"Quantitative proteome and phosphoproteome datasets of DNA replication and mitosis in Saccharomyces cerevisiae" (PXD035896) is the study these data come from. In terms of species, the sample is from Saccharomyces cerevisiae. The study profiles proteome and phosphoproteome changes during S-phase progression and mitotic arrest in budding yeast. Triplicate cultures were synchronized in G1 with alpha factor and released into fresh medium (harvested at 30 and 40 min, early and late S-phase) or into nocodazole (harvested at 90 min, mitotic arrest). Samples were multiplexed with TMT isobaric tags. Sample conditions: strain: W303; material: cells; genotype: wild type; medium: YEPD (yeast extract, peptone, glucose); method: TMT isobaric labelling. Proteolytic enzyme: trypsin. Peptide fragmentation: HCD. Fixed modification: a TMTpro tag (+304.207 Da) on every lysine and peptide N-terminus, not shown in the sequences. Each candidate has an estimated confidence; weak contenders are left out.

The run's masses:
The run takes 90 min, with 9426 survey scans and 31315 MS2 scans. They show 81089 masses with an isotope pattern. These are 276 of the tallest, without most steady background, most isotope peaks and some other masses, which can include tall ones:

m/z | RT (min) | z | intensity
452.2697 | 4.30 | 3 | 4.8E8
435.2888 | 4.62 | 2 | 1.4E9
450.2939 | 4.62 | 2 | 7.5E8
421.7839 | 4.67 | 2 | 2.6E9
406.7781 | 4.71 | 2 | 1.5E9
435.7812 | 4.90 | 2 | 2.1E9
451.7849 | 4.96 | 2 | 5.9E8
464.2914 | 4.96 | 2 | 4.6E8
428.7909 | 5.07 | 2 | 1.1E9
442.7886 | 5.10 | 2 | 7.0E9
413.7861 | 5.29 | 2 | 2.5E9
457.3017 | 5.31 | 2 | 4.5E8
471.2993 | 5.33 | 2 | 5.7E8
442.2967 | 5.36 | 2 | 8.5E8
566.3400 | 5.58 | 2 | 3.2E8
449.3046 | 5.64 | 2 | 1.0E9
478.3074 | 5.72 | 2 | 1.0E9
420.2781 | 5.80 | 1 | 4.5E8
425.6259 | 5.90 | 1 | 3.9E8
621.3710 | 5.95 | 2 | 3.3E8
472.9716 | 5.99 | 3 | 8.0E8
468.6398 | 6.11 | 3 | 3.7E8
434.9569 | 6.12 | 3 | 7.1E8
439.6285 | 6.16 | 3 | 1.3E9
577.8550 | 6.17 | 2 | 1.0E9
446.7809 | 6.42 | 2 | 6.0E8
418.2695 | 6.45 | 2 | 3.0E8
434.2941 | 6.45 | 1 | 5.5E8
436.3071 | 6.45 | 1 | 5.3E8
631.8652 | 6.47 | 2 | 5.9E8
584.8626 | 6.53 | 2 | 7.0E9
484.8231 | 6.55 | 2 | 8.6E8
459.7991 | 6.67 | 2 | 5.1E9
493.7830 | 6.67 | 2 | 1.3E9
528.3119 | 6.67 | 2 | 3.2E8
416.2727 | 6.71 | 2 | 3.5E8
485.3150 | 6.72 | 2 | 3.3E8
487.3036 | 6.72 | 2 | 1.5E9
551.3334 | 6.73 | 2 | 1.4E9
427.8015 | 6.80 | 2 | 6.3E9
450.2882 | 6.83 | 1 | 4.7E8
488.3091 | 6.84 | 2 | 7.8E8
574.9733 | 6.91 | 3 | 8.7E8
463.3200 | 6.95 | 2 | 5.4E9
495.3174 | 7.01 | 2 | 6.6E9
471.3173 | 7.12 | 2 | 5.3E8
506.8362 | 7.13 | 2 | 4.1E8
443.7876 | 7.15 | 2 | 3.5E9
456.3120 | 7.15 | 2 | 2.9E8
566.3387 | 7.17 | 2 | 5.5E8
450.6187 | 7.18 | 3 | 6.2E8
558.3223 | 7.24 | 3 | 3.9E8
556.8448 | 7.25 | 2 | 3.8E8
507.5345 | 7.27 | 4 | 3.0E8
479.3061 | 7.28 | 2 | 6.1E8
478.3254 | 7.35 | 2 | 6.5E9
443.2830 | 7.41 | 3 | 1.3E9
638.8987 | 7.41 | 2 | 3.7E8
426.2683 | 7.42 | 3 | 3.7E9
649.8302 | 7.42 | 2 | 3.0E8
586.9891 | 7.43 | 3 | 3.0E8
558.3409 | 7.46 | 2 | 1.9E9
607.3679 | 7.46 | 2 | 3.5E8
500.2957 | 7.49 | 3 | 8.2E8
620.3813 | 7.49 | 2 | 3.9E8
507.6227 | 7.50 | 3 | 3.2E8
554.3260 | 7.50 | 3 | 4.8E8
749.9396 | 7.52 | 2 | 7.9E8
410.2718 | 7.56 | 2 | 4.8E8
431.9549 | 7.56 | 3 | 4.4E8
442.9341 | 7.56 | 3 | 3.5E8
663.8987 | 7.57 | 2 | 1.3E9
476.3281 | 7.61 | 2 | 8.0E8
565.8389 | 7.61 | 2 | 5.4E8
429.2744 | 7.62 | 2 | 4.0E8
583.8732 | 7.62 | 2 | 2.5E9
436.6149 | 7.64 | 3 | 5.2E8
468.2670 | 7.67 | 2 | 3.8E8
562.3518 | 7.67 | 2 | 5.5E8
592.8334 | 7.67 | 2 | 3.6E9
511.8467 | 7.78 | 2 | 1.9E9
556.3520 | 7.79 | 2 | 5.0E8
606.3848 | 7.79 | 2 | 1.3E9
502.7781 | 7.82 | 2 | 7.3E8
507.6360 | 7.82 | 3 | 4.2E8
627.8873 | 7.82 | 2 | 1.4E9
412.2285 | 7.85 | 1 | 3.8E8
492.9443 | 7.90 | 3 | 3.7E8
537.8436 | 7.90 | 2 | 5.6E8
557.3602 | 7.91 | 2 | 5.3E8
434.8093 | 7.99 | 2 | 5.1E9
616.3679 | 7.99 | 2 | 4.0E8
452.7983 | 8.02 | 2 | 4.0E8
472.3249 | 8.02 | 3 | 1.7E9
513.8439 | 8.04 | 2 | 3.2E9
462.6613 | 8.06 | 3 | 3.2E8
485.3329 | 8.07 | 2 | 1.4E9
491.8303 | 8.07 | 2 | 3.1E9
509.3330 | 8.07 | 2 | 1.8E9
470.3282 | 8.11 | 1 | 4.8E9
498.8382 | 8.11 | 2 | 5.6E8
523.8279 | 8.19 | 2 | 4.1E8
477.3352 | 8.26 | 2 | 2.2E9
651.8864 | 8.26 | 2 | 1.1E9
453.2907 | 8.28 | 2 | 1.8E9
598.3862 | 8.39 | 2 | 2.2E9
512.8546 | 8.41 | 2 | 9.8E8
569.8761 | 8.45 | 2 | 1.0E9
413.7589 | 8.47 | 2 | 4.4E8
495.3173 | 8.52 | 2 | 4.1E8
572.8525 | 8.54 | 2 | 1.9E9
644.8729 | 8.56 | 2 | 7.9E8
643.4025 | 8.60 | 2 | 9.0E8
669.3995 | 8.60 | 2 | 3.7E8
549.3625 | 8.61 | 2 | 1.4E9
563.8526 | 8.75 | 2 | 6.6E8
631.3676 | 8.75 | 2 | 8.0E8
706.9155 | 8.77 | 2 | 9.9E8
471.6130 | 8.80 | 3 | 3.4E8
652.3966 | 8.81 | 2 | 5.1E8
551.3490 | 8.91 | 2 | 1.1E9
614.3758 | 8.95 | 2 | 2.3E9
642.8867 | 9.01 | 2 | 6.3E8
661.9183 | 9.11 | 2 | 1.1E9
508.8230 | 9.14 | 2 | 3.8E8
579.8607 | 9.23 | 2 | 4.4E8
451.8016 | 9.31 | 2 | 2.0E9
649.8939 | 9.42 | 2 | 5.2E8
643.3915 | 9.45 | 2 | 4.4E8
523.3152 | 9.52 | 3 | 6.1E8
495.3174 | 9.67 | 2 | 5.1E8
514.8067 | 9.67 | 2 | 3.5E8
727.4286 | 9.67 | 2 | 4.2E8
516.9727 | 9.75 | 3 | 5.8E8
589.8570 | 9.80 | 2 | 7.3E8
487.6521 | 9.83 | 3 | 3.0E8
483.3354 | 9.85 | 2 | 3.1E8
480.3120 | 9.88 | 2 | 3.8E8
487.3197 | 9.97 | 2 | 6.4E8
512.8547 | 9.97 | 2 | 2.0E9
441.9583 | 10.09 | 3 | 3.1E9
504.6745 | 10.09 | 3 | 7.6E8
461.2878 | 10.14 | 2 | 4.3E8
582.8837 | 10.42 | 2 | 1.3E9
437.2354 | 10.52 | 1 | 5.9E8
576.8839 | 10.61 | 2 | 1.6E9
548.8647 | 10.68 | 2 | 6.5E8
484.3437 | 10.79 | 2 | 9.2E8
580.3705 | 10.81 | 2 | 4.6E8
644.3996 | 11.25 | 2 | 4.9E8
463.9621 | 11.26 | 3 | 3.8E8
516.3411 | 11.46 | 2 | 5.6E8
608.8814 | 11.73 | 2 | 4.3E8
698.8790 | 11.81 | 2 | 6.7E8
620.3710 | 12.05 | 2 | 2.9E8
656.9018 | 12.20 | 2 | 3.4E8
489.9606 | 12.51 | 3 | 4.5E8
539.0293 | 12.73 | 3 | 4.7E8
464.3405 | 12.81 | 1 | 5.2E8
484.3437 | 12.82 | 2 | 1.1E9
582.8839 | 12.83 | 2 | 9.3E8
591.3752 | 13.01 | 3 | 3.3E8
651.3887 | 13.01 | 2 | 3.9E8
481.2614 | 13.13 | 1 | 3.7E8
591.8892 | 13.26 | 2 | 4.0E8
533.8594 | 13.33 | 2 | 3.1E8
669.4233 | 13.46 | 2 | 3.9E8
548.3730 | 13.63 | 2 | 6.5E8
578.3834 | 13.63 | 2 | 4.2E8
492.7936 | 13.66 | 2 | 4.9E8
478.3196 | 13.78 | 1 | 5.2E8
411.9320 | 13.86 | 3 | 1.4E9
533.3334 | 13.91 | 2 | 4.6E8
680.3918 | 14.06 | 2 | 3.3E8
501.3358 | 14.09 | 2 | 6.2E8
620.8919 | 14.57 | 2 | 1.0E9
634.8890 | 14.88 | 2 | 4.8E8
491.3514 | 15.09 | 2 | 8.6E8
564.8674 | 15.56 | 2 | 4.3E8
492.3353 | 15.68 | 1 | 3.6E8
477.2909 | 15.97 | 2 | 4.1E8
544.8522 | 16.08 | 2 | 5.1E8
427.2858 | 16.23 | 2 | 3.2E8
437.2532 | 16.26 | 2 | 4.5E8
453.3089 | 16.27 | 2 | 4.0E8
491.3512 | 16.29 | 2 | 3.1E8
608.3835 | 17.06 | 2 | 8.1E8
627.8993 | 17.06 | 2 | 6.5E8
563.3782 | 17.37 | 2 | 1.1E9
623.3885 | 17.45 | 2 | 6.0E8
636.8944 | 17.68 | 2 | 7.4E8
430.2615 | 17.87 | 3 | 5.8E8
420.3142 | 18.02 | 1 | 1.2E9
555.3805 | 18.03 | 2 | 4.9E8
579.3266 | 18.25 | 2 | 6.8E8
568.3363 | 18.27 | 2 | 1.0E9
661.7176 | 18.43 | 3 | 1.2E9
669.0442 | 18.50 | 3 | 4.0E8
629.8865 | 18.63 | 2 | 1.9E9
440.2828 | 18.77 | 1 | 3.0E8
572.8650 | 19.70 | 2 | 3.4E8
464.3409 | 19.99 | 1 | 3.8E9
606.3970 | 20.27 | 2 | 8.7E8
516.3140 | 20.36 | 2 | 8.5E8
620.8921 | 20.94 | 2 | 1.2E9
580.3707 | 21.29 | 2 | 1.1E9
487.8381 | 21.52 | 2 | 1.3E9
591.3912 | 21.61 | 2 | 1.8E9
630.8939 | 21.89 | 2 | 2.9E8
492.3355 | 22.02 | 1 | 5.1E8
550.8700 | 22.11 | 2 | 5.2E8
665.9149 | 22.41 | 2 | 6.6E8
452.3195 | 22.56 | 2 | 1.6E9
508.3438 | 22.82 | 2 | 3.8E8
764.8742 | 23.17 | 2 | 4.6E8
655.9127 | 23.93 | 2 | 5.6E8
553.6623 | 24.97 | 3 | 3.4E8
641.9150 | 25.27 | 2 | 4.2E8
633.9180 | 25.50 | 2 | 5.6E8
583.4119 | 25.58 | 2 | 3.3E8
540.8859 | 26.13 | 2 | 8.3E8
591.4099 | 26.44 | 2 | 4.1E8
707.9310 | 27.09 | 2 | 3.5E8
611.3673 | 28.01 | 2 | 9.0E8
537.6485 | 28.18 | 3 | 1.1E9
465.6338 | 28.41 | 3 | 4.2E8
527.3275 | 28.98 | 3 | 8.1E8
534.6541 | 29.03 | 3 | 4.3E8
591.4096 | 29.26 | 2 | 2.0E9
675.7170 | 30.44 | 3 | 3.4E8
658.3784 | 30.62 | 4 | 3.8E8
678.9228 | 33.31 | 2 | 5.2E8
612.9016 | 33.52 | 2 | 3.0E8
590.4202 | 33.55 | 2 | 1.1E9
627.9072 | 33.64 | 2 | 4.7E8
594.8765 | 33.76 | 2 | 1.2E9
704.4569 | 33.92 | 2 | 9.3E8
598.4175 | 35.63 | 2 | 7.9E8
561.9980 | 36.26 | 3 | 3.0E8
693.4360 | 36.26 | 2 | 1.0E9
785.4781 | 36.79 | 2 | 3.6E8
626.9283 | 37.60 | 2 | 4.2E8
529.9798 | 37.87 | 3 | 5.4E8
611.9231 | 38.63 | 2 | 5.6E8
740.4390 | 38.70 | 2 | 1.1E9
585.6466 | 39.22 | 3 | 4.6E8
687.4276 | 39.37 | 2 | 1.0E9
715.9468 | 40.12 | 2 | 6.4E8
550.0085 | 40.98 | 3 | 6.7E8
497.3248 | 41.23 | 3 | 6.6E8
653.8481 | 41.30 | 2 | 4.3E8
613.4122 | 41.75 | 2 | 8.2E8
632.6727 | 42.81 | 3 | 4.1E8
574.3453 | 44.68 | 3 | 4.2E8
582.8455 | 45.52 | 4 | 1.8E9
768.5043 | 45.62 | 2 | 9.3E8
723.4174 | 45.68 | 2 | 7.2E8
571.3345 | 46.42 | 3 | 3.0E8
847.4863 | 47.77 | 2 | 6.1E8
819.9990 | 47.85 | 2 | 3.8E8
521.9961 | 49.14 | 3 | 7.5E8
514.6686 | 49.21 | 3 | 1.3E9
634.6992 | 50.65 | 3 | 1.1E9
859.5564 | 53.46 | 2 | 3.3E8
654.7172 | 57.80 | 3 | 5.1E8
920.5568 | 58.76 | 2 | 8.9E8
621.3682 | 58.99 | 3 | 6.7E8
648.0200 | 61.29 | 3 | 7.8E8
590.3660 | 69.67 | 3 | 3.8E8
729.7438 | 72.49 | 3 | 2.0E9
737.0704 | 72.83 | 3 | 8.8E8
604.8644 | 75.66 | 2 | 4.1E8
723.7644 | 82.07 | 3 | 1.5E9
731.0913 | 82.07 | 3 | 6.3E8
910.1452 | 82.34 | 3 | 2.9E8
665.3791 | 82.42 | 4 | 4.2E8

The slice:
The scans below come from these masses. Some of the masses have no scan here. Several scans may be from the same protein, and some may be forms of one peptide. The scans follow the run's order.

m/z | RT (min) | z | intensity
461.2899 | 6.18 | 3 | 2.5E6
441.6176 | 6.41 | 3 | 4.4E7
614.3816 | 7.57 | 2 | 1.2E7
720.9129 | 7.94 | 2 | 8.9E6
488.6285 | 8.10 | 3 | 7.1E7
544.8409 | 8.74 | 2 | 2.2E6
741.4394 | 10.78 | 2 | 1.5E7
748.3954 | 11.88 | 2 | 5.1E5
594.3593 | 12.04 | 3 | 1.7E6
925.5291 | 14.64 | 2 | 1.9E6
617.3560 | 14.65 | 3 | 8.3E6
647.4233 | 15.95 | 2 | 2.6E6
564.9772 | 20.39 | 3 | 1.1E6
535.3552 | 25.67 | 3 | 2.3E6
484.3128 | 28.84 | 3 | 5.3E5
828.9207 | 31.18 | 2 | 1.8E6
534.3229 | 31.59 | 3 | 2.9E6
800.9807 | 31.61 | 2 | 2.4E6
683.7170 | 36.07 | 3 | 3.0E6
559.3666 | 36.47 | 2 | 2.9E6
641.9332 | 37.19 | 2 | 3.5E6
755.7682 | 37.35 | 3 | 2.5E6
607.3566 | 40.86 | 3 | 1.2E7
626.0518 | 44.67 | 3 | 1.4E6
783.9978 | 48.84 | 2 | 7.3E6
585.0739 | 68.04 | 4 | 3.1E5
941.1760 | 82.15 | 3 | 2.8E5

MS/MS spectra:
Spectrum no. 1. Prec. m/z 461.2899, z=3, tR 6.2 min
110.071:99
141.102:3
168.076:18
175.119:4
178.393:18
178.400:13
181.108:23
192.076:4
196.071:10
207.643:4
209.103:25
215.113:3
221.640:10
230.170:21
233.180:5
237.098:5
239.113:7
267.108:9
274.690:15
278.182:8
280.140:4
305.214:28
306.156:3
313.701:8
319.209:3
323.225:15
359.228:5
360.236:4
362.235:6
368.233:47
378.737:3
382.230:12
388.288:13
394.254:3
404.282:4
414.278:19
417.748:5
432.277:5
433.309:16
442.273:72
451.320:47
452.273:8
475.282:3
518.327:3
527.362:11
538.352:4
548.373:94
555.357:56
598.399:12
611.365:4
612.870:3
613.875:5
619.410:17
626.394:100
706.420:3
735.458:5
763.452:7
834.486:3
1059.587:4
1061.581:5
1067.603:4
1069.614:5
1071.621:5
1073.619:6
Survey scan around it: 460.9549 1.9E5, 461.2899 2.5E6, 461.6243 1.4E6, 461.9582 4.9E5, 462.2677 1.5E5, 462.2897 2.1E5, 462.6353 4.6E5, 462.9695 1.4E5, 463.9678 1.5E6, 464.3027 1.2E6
Fragment ions: imm(H) 110.071; AH-CO internal 181.108; AH internal 209.103; b1^2 221.640; y2^2 274.690; b2^2 278.182; AHA internal 280.140; cleaved tag 305.214; HAP internal 306.156; b3^2 313.701; y4^2 378.737; b4^2 382.230; a1 414.278; b5^2 417.748; y1-H2O 433.309; b1 442.273; y1 451.320; a2 527.362; y2 548.373; b2 555.357; a3 598.399; y3 619.410; b3 626.394; a4 735.458; b4 763.452; b5 834.486
Call: HLAHAPK [99%]
Protein: Uncharacterized protein YJL133C-A (YJL133C-A, Q3E7A3)

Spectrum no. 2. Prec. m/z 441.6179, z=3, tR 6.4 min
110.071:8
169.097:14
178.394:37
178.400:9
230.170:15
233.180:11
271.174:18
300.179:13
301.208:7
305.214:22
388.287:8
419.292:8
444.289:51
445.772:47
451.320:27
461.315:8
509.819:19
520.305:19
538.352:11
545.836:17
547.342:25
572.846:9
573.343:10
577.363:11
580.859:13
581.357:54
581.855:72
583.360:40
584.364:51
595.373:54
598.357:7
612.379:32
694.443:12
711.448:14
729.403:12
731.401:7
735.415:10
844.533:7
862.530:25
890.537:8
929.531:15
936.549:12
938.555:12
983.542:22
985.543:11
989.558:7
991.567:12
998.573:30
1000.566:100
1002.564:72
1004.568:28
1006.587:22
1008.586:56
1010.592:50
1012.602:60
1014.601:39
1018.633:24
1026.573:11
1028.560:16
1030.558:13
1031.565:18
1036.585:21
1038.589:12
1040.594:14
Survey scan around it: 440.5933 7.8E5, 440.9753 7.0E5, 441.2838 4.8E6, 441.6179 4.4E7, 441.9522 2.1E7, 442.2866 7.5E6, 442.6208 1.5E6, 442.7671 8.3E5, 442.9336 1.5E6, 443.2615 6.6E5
Fragment ions: b2-NH3^2 271.174; cleaved tag 305.214; y1 451.320; b1 461.315; y2 538.352; y3-H2O 577.363; y3 595.373; b3-NH3 612.379; y4 694.443; b4-NH3 711.448; y6 862.530
Call: RPAVGSK [90%]
Protein: Transcriptional activator protein CUP2 (CUP2, P15315)

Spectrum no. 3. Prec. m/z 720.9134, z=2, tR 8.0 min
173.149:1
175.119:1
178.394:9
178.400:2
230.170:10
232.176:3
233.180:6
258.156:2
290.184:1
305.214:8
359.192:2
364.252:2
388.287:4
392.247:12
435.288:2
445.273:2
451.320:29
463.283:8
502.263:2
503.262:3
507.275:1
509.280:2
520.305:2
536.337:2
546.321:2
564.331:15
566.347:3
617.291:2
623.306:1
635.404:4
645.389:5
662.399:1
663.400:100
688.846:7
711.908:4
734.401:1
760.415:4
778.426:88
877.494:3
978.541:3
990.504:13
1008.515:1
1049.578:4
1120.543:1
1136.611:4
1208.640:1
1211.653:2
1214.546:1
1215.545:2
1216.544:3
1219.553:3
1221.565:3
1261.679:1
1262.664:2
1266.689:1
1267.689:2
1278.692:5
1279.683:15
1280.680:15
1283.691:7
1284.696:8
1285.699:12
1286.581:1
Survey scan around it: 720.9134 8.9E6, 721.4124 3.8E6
Fragment ions: cleaved tag 305.214; a1 364.252; b1 392.247; a2 435.288; b2-H2O 445.273; y1 451.320; b2 463.283; a3 536.337; b3-H2O 546.321; b3 564.331; y2 566.347; a4 635.404; b4-H2O 645.389; b4 663.400; parent-H2O^2 711.908; b5-H2O 760.415; b5 778.426; y5 877.494; y6 978.541; b7 990.504; y7 1049.578
Call: SATVDPDK [99%]
Protein: Nucleolar protein NET1 (NET1, P47035)

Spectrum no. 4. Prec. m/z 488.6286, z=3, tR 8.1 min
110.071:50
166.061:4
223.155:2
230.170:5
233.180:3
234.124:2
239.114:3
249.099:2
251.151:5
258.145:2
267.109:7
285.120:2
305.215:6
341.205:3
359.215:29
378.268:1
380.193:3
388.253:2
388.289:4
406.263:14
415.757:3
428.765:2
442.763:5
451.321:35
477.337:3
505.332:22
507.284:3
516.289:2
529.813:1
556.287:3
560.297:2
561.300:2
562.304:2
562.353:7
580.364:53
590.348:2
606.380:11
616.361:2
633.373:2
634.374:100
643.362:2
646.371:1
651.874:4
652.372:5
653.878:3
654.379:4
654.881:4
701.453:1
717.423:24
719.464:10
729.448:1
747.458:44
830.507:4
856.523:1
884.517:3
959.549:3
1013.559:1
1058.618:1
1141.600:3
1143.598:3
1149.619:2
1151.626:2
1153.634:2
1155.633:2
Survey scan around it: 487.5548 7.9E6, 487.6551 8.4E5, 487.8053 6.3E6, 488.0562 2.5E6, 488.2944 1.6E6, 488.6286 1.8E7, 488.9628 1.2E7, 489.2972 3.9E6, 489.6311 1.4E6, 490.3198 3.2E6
Fragment ions: imm(H) 110.071; IH-CO internal 223.155; HE-CO internal 239.114; HE-H2O internal 249.099; IH internal 251.151; HE internal 267.109; cleaved tag 305.215; y3^2 359.215; EIH internal 380.193; y4^2 415.757; b5^2 442.763; y1 451.321; a2 477.337; b2 505.332; b6^2 507.284; y2-H2O 562.353; y2 580.364; a3 606.380; b3-H2O 616.361; b3 634.374; y3 717.423; a4 719.464; b4-H2O 729.448; b4 747.458; y4 830.507; a5 856.523; b5 884.517; y5 959.549; b6 1013.559
Call: SIEIHEK [35%] or none of these [65%]

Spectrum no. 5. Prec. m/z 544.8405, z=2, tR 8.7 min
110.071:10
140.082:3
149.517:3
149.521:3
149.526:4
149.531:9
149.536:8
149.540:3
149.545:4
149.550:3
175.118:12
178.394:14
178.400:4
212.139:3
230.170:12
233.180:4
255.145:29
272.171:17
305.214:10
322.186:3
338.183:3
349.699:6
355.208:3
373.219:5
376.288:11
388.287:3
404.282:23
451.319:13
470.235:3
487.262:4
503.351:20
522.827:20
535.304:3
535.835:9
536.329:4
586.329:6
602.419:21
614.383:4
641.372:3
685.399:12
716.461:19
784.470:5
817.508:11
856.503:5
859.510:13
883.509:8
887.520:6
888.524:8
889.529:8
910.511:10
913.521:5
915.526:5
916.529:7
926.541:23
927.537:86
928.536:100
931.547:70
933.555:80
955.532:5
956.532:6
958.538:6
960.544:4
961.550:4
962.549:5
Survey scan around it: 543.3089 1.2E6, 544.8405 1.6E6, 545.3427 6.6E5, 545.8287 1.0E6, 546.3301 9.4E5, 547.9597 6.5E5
Fragment ions: y1 175.118; y2-NH3 255.145; y2 272.171; cleaved tag 305.214; y3-H2O 355.208; y3 373.219; a1 376.288; b1 404.282; y4-NH3 470.235; y4 487.262; b2 503.351; parent-H2O^2 535.835; parent-NH3^2 536.329; y5 586.329; b3 602.419; y6 685.399; b4 716.461; b5 817.508
Call: VVVNTPR [99%]
Protein: Nucleolar protein NET1 (NET1, P47035)

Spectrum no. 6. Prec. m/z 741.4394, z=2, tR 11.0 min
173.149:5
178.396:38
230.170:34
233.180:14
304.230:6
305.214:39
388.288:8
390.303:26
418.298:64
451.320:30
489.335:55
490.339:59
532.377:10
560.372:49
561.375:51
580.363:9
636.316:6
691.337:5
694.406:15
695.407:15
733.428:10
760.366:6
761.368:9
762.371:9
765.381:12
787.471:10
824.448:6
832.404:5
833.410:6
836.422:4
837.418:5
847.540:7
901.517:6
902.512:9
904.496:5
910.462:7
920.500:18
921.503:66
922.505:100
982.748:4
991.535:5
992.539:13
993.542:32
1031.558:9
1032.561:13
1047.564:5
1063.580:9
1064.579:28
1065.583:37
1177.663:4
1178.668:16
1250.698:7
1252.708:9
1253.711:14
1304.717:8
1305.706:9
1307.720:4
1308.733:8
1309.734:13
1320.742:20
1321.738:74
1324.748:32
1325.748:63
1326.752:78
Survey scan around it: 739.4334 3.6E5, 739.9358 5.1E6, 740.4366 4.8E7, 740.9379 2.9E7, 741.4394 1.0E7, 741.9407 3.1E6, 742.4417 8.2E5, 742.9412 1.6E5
Fragment ions: cleaved tag 305.214; a1 390.303; b1 418.298; y1 451.320; b2 489.335; a3 532.377; b3 560.372; y2 580.363; b6 902.512; y5-H2O 904.496; y5 922.505; y6 993.542; b7 1031.558; y7-NH3 1047.564; y7 1064.579
Call: IAANDLEK [80%] or none of these [20%]
Protein: Eukaryotic translation initiation factor 5B (FUN12, P39730), if the peptide is right

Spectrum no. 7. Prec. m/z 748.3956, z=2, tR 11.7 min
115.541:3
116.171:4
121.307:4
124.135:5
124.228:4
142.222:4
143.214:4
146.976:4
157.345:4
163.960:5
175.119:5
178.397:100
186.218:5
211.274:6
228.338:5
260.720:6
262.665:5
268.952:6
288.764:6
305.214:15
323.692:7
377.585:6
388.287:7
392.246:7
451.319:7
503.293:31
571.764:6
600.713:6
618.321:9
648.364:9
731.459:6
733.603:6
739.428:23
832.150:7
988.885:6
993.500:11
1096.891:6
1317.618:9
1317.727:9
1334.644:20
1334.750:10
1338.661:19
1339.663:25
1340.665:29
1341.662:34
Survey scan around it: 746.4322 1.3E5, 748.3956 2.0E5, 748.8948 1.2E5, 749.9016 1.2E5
Fragment ions: none made
Call: unknown

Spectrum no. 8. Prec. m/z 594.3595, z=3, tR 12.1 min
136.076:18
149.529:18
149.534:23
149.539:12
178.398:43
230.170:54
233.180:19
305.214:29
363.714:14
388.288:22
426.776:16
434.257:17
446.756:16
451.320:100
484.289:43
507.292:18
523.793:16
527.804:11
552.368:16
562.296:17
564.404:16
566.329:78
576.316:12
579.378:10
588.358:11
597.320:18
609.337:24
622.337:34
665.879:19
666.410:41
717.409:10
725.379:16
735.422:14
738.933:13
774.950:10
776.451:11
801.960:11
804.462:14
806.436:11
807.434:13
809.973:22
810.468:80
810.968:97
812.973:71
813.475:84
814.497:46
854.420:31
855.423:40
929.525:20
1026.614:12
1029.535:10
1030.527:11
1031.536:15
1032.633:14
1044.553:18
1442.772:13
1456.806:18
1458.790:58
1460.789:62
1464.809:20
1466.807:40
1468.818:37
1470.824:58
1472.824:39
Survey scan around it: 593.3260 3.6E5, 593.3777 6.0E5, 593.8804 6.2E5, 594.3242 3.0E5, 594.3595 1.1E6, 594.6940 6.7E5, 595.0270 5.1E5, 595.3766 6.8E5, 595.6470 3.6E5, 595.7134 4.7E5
Fragment ions: imm(Y) 136.076; cleaved tag 305.214; b2^2 426.776; y1 451.320; b3^2 484.289; b4^2 527.804; y2 564.404; parent-H2O^3 588.358; b5^2 609.337; b6^2 665.879; y4 814.497; y5 929.525; y6 1044.553
Call: KDDSYLK [99%]
Protein: Uncharacterized protein YMR178W (YMR178W, Q03219)

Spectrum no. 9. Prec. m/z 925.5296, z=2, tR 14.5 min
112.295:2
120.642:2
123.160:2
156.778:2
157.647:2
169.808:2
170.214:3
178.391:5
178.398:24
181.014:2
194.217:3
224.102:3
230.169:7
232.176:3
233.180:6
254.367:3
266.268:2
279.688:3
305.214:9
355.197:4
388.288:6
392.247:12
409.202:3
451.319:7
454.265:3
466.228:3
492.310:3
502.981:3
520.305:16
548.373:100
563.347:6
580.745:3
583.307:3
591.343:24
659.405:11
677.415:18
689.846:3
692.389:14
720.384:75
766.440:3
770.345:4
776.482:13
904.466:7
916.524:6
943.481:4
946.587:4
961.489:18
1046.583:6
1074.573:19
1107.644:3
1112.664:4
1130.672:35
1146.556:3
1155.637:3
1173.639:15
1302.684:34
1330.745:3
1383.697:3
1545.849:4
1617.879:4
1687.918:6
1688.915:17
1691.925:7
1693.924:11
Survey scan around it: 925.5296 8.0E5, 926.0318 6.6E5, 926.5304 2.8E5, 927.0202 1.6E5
Fragment ions: cleaved tag 305.214; PSGI internal 355.197; b1 392.247; y1 451.319; PSGIV internal 454.265; a2 492.310; b2 520.305; y2 548.373; a3 563.347; PSGIVE internal 583.307; b3 591.343; y3-H2O 659.405; y3 677.415; a4 692.389; b4 720.384; y4 776.482; b6 904.466; parent-H2O^2 916.524; b7-H2O 943.481; y6 946.587; b7 961.489; a8 1046.583; b8 1074.573; y8-H2O 1112.664; y8 1130.672; b9-H2O 1155.637; b9 1173.639; b10 1302.684; y10 1330.745
Call: SQAEPSGIVEPK [99%]
Protein: Nucleolar protein NET1 (NET1, P47035)

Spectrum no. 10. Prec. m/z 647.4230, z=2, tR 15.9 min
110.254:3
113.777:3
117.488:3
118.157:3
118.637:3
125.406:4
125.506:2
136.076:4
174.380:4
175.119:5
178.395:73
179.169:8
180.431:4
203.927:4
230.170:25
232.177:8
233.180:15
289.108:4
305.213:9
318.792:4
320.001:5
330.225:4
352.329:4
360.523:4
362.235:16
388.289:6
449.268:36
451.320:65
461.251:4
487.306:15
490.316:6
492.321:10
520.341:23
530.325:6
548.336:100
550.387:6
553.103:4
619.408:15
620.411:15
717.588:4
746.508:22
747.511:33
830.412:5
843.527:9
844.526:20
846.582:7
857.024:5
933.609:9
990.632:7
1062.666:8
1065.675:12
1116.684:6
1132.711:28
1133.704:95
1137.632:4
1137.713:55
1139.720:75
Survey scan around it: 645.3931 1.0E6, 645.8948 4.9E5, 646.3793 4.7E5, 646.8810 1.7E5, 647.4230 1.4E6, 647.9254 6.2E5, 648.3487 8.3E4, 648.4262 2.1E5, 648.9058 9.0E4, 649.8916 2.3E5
Fragment ions: cleaved tag 305.213; b1 362.235; b2 449.268; y1 451.320; a3 520.341; b3-H2O 530.325; b3 548.336; y2 550.387; y4 746.508; b6 843.527
Call: GSVVPVK [35%] or none of these [65%]
Protein: Nucleolar protein NET1 (NET1, P47035), if the peptide is right

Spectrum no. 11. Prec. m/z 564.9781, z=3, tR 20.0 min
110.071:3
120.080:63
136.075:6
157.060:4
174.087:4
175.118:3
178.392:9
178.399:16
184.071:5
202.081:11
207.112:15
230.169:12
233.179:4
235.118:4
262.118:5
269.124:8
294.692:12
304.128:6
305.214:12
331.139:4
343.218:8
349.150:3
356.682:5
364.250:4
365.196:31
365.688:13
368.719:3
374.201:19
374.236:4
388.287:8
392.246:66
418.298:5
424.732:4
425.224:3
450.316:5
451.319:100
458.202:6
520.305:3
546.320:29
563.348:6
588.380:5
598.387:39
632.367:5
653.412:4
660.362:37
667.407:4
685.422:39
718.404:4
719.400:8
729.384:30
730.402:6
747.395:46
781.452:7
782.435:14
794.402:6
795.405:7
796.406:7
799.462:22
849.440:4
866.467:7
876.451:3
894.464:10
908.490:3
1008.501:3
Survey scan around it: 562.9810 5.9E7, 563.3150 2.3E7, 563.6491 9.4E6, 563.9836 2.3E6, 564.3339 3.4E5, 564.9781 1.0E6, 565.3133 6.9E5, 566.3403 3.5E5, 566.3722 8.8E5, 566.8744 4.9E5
Fragment ions: imm(F) 120.080; NS-CO internal 174.087; NS-H2O internal 184.071; NS internal 202.081; FN internal 262.118; PGN internal 269.124; cleaved tag 305.214; NSF-H2O internal 331.139; NSF internal 349.150; a1 364.250; b1 392.246; y1 451.319; b3 546.320; y2 598.387; a4 632.367; b4 660.362; y3-H2O 667.407; y3 685.422; a5 719.400; b5-H2O 729.384; b5 747.395; y4-H2O 781.452; y4-NH3 782.435; y4 799.462; a6 866.467; b6-H2O 876.451; b6 894.464; b7 1008.501
Call: SPGNSFNSFK [99%]
Protein: Uncharacterized protein YJL133C-A (YJL133C-A, Q3E7A3)

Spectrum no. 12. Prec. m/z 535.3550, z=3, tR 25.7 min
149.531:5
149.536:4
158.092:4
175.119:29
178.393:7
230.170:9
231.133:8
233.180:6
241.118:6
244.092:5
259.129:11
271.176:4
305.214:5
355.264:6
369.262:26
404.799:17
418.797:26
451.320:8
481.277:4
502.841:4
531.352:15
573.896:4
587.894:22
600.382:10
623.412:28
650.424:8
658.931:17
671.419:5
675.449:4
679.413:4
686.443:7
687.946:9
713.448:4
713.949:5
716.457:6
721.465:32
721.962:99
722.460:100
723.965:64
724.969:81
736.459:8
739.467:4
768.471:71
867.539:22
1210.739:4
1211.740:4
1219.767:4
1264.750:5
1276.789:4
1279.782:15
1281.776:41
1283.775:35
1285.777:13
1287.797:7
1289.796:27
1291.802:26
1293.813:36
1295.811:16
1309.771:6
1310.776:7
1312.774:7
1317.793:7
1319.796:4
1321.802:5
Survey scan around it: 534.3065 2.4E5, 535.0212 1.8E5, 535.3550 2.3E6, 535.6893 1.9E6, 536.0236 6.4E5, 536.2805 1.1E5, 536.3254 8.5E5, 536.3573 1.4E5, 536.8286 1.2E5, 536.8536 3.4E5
Fragment ions: y1-NH3 158.092; y1 175.119; y2-NH3 271.176; cleaved tag 305.214; b1^2 369.262; b2^2 418.797; PAGLAA internal 481.277; b4^2 502.841; b5^2 531.352; b6^2 587.894; y6 600.382; b7^2 623.412; b8^2 658.931; y7 671.419; y8 768.471; y9 867.539
Call: KVPAGLAALR [99%]
Protein: Eukaryotic translation initiation factor 5B (FUN12, P39730)

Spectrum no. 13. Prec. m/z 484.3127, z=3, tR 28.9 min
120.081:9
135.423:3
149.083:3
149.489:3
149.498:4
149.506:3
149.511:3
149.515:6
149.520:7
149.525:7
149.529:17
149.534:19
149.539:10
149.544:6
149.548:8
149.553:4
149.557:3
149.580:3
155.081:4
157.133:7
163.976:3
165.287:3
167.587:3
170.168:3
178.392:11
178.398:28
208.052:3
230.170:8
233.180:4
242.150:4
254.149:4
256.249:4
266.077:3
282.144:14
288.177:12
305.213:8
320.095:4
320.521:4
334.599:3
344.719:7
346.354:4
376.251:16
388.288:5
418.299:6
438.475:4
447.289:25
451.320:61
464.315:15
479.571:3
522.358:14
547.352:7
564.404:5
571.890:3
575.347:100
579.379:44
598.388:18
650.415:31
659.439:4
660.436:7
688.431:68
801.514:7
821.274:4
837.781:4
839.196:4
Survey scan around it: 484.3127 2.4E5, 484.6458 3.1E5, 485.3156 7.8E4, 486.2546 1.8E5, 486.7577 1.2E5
Fragment ions: QL internal 242.150; cleaved tag 305.213; b1 376.251; b2 447.289; y1 451.320; y2 522.358; a3 547.352; b3 575.347; y3 579.379; y4 650.415; a4 660.436; b4 688.431; b5 801.514
Call: AAQLLAGAK [99%]
Protein: Nucleolar protein NET1 (NET1, P47035)

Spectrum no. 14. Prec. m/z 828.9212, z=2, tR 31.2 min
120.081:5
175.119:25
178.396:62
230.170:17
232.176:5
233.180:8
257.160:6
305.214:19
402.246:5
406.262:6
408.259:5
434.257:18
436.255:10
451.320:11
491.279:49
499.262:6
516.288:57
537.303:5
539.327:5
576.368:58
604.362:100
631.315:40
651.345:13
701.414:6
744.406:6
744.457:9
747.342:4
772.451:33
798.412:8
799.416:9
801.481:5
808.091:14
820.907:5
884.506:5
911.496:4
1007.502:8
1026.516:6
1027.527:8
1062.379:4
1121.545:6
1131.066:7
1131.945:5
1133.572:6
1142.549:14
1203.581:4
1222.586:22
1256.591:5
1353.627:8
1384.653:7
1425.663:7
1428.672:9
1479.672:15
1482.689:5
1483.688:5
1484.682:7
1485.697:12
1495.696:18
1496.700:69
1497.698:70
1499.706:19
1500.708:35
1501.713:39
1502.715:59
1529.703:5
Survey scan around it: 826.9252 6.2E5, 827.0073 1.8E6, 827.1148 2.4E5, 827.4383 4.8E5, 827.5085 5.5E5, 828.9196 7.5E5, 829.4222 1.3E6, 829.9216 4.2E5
Fragment ions: imm(F) 120.081; y1 175.119; y2-NH3 257.160; cleaved tag 305.214; y3 402.246; a1 408.259; b1 436.255; y4-NH3 499.262; y4 516.288; b2 537.303; y5 631.315; b3 651.345; b4 798.412; b5 911.496; b6 1026.516; b6 isotope 1027.527; y10-H2O 1203.581
Call: MTNFLDDNQVR [99%]
Protein: Nucleolar protein NET1 (NET1, P47035)

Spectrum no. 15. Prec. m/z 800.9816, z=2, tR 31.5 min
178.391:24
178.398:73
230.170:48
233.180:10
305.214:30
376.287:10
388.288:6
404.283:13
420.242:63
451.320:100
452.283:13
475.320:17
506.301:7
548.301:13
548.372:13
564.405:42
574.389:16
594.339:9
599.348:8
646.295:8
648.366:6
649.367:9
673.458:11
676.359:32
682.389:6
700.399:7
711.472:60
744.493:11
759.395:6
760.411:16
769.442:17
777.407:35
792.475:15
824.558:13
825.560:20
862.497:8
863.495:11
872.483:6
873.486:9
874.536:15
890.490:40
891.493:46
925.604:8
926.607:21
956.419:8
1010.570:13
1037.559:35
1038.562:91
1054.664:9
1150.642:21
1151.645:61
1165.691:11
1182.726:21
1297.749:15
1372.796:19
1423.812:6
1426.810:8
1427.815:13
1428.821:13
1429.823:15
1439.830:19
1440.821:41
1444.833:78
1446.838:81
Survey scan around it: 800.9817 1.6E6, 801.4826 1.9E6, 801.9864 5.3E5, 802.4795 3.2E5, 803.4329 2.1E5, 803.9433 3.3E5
Fragment ions: cleaved tag 305.214; b1 420.242; y1 451.320; b2 548.301; y2 564.405; a3 648.366; b3 676.359; y3 711.472; b4-H2O 759.395; b4 777.407; parent-NH3^2 792.475; y4 824.558; a5 862.497; b5-H2O 872.483; b5 890.490; y5 925.604; b6 1037.559; b7 1150.642
Call: DQQTLFIK [95%]
Protein: Transposon Ty3-I Gag-Pol polyprotein (TY3B-I, Q7LHG5)

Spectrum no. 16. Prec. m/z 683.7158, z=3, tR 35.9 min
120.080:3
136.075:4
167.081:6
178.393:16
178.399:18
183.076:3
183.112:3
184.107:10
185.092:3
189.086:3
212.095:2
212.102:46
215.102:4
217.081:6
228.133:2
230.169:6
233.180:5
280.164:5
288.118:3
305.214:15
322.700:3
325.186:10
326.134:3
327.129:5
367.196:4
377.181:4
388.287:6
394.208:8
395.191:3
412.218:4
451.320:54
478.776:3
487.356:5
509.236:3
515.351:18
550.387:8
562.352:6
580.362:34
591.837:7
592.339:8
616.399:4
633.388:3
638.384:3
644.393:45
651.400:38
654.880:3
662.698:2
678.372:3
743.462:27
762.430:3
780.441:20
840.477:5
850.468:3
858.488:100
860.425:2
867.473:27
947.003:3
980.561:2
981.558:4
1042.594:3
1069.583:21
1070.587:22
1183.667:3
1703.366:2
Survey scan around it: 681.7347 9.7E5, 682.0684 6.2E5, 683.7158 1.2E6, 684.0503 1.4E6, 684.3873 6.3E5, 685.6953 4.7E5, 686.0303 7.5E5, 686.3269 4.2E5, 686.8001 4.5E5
Fragment ions: PN-CO internal 184.107; SE-CO internal 189.086; PN internal 212.102; VD internal 215.102; SE internal 217.081; NL internal 228.133; SEA internal 288.118; cleaved tag 305.214; PNL internal 325.186; DPN internal 327.129; PNLS internal 412.218; y1 451.320; a2 487.356; b2 515.351; y2-H2O 562.352; y2 580.362; a3 616.399; y3-H2O 633.388; b3 644.393; y3 651.400; b4 743.462; y4-H2O 762.430; y4 780.441; b5-H2O 840.477; b5 858.488; y5 867.473; y6 980.561; b7 1069.583; b7 isotope 1070.587
Call: PIEVDPNLSEAEK [99%]
Protein: General amino-acid permease GAP1 (GAP1, P19145)

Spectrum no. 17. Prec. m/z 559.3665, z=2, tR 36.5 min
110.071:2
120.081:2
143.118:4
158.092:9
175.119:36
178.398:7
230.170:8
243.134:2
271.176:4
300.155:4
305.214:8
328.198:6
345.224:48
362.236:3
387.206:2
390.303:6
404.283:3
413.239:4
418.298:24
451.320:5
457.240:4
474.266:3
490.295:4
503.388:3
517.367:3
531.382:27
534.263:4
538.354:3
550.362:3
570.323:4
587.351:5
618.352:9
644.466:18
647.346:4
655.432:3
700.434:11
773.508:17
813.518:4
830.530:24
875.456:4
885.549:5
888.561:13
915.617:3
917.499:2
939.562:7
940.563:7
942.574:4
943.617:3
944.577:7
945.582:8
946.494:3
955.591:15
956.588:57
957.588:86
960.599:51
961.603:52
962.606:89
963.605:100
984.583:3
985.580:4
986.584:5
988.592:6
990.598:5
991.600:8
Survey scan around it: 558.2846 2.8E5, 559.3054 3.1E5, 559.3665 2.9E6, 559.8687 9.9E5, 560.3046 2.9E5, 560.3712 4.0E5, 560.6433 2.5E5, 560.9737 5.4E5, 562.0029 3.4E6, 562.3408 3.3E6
Fragment ions: y1-NH3 158.092; y1 175.119; y2-NH3 271.176; cleaved tag 305.214; a1 390.303; b1 418.298; a2 503.388; b2 531.382; parent-H2O^2 550.362; y5-NH3 570.323; y5 587.351; y6 700.434; b5 830.530; a6 915.617; b6 943.617
Call: ILEVAIR [30%] or none of these [70%]
Protein: Cohesin subunit SCC3 (IRR1, P40541), if the peptide is right

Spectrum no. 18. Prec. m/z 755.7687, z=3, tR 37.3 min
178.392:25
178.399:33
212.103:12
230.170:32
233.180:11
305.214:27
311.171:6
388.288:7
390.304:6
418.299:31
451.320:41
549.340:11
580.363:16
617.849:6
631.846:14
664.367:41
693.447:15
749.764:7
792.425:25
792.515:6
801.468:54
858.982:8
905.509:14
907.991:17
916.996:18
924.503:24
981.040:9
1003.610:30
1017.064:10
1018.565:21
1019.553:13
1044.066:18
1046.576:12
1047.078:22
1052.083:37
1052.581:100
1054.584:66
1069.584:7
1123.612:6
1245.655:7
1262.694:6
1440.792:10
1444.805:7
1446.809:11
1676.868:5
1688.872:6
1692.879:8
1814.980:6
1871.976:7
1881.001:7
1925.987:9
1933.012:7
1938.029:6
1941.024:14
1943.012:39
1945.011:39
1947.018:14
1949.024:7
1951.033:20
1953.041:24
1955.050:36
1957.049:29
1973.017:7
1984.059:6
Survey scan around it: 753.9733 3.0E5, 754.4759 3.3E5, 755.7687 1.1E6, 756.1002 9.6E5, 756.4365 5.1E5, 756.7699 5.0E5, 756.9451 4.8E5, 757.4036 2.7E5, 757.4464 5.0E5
Fragment ions: cleaved tag 305.214; PNV internal 311.171; a1 390.304; b1 418.299; y1 451.320; b2 549.340; y2 580.363; b8^2 631.846; b3 664.367; y3 693.447; parent-H2O^3 749.764; b4 792.425; y4 792.515; y11^2 801.468; y12^2 858.982; b5 905.509; b13^2 907.991; y13^2 924.503; y6 1003.610; b6 1019.553; b8-NH3 1245.655; b8 1262.694; b13 1814.980
Call: LMDQINSRPNVLEK [99%]
Protein: Uncharacterized protein YGL041W-A, mitochondrial (YGL041W-A, P0C5N3)

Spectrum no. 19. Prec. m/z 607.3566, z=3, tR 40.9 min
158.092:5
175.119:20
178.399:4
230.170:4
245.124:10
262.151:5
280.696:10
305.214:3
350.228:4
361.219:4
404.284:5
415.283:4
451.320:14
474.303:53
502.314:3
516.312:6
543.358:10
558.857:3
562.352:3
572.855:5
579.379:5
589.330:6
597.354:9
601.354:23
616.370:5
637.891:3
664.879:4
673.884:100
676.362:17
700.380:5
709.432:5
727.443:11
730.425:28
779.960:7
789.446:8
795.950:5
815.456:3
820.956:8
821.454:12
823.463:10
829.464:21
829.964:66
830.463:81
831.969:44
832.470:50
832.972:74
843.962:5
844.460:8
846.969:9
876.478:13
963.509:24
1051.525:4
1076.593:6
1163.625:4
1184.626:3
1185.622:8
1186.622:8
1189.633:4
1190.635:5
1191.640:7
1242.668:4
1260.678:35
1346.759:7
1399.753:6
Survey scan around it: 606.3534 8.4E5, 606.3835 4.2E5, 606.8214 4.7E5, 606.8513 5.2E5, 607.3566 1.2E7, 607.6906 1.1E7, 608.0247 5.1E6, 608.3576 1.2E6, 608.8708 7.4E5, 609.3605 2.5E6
Fragment ions: y1-NH3 158.092; y1 175.119; y2-NH3 245.124; y2 262.151; b2^2 280.696; cleaved tag 305.214; y3 361.219; b1 404.284; y4 474.303; b7^2 516.312; b2-NH3 543.358; b8^2 572.855; y5 589.330; parent-H2O^3 601.354; b9^2 616.370; b10-H2O^2 664.879; b10^2 673.884; y6 676.362; y13-NH3^2 700.380; b4-NH3 727.443; b11^2 730.425; b12^2 779.960; y7 789.446; y8 876.478; y9 963.509; y10 1076.593; y11 1163.625; y12-H2O 1242.668; y12 1260.678; b10 1346.759; y13-NH3 1399.753
Call: VRPSLSSLSDLVSR [99%]
Protein: Nucleolar protein NET1 (NET1, P47035)

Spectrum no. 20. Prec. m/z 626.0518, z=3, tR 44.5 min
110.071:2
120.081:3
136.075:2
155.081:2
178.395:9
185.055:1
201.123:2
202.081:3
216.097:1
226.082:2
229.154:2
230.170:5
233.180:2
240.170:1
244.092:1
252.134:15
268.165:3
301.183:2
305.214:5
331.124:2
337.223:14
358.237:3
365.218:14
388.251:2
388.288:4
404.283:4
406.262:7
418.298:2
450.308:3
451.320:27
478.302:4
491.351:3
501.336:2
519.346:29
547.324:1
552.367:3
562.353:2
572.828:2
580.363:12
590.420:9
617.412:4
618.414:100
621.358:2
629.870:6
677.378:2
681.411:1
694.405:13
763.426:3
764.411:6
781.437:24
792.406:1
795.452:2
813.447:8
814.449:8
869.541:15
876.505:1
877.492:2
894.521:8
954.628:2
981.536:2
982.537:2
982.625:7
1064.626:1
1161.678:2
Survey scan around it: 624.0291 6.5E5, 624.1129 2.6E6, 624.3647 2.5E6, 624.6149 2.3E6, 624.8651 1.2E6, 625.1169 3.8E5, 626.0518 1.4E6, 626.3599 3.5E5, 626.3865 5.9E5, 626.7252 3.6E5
Fragment ions: PG internal 155.081; IS internal 201.123; SN internal 202.081; NE-CO internal 216.097; NE-H2O internal 226.082; NE internal 244.092; PPG internal 252.134; PGI internal 268.165; cleaved tag 305.214; SNE internal 331.124; PPGI internal 365.218; b1 406.262; y1 451.320; PPGII internal 478.302; a2 491.351; b2-H2O 501.336; b2 519.346; y2-H2O 562.353; y8-NH3^2 572.828; y2 580.363; a3 590.420; b3 618.414; y9-NH3^2 621.358; y9^2 629.870; y3-NH3 677.378; y3 694.405; y4-H2O 763.426; y4-NH3 764.411; y4 781.437; b6 869.541; y5-H2O 876.505; y5-NH3 877.492; y5 894.521; a7 954.628; b7 982.625; y7 1064.626; y8 1161.678
Call: TLVPPGIISNEK [99%]
Protein: Nucleolar protein NET1 (NET1, P47035)

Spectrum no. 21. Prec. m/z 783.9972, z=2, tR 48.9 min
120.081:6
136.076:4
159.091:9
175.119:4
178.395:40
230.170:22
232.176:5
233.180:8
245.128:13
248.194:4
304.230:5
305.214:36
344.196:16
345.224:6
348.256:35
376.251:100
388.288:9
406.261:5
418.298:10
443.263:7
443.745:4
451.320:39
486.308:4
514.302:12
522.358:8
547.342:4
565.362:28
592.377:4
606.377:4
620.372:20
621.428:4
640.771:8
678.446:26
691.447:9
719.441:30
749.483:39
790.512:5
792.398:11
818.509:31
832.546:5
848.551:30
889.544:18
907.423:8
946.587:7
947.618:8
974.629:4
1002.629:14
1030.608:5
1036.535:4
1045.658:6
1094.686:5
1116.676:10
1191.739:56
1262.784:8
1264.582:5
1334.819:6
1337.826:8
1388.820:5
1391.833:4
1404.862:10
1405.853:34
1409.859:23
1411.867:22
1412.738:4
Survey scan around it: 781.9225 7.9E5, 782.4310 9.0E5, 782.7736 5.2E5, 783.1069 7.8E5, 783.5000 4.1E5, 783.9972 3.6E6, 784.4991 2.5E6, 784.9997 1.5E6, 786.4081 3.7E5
Fragment ions: imm(F) 120.081; PF internal 245.128; cleaved tag 305.214; PFV internal 344.196; a1 348.256; b1 376.251; PFVV internal 443.263; y1 451.320; PFVVA internal 514.302; y2 565.362; a3 592.377; b3 620.372; y3 678.446; a4 691.447; b4 719.441; y4 749.483; a5 790.512; b5 818.509; y5 848.551; b6 889.544; y6 947.618; a7 974.629; b7 1002.629; y7 1094.686; b8 1116.676; y8 1191.739
Call: APFVVALNK [99%]
Protein: Eukaryotic translation initiation factor 5B (FUN12, P39730)

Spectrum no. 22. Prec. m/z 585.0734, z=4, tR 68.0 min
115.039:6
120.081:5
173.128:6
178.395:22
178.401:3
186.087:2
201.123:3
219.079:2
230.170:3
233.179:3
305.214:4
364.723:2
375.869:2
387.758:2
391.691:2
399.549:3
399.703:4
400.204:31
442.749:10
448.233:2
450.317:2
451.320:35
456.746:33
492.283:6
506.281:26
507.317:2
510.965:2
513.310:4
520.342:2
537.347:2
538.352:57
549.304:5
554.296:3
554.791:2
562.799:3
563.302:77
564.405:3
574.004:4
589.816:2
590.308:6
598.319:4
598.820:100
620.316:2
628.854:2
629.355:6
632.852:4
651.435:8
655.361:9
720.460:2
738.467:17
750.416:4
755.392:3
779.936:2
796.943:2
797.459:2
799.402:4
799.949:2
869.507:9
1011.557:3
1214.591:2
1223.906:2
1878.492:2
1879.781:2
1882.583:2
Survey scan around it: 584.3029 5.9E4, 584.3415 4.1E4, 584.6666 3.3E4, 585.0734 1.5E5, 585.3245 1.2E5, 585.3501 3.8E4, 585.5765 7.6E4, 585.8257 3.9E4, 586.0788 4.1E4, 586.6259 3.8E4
Fragment ions: none made
Call: none found

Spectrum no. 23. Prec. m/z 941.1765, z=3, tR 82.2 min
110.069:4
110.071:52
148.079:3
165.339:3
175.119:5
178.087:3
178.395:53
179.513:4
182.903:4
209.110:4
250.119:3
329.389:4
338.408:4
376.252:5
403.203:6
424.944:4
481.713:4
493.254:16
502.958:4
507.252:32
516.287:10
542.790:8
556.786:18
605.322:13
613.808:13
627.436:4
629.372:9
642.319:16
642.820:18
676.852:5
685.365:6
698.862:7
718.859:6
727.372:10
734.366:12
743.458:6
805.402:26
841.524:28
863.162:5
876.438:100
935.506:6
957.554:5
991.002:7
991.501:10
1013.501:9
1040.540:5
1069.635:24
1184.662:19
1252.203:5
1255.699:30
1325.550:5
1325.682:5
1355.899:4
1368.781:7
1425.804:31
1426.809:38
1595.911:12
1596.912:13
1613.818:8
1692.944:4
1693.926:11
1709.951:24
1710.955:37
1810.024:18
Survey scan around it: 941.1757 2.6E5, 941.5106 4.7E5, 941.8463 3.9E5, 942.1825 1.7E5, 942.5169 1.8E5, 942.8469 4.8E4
Fragment ions: imm(H) 110.071; y1 175.119; b1 376.252; b7^2 507.252; y5 516.287; b8^2 556.786; b3 605.322; b9^2 613.808; y6 629.372; b10^2 642.319; b10^2 isotope 642.820; b11^2 698.862; b12-NH3^2 718.859; b12^2 727.372; b4 734.366; b5 805.402; y8 841.524; b6 876.438; parent-NH3^3 935.506; b17^2 991.002; b17^2 isotope 991.501; b7 1013.501; b18^2 1040.540; y10 1069.635; y11 1184.662; y12 1255.699; y13 1368.781; y14 1425.804; y14 isotope 1426.809; y16 1595.911; y16 isotope 1596.912; y17 1709.951; y17 isotope 1710.955
Call: ANDEAAHVNGLGIADLDVLLGLNGR [99%]
Protein: Transcriptional activator protein CUP2 (CUP2, P15315)

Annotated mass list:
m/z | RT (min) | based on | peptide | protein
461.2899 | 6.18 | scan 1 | HLAHAPK | YJL133C-A
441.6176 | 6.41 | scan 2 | RPAVGSK | CUP2
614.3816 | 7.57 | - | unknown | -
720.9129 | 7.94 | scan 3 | SATVDPDK | NET1
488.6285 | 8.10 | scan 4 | SIEIHEK (only a guess) | -
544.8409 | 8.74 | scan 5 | VVVNTPR | NET1
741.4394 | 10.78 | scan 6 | IAANDLEK (uncertain) | FUN12, if the peptide is right
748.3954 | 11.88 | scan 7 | unknown | -
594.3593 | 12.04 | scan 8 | KDDSYLK | YMR178W
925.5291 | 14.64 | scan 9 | SQAEPSGIVEPK | NET1
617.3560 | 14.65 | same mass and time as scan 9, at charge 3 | SQAEPSGIVEPK | NET1
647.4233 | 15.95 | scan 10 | GSVVPVK (only a guess) | NET1, if the peptide is right
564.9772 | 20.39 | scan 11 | SPGNSFNSFK | YJL133C-A
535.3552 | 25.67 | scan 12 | KVPAGLAALR | FUN12
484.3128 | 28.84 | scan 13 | AAQLLAGAK | NET1
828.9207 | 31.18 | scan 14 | MTNFLDDNQVR | NET1
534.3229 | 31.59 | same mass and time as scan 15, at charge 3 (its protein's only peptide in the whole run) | DQQTLFIK | TY3B-I (rests on one peptide)
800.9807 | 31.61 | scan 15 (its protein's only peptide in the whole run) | DQQTLFIK | TY3B-I (rests on one peptide)
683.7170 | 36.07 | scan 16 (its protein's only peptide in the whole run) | PIEVDPNLSEAEK | GAP1 (rests on one peptide)
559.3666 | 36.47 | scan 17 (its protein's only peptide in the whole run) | ILEVAIR (only a guess) | IRR1, if the peptide is right (rests on one peptide)
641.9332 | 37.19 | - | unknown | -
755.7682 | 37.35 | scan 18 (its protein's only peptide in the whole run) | LMDQINSRPNVLEK | YGL041W-A (rests on one peptide)
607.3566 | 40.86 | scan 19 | VRPSLSSLSDLVSR | NET1
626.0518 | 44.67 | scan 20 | TLVPPGIISNEK | NET1
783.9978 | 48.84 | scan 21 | APFVVALNK | FUN12
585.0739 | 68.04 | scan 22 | unknown | -
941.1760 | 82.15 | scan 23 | ANDEAAHVNGLGIADLDVLLGLNGR | CUP2

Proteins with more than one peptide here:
- Scans 1 and 11: 2 peptides of Uncharacterized protein YJL133C-A (YJL133C-A, Q3E7A3). These scans cover residues 37-46 and 67-73 of its 74 residues.
- Scans 2 and 23: 2 peptides of Transcriptional activator protein CUP2 (CUP2, P15315). These scans cover residues 68-74 and 109-133 of its 225 residues.
- Scans 3, 5, 9, 13, 14, 19 and 20: 7 peptides of Nucleolar protein NET1 (NET1, P47035). These scans cover residues 280-287, 506-517, 519-529, 684-692, 961-972, 1013-1019 and 1079-1092 of its 1189 residues. Scan 10 may belong here too.
- Scans 12 and 21: 2 peptides of Eukaryotic translation initiation factor 5B (FUN12, P39730). These scans cover residues 165-174 and 523-531 of its 1002 residues. Scan 6 may belong here too.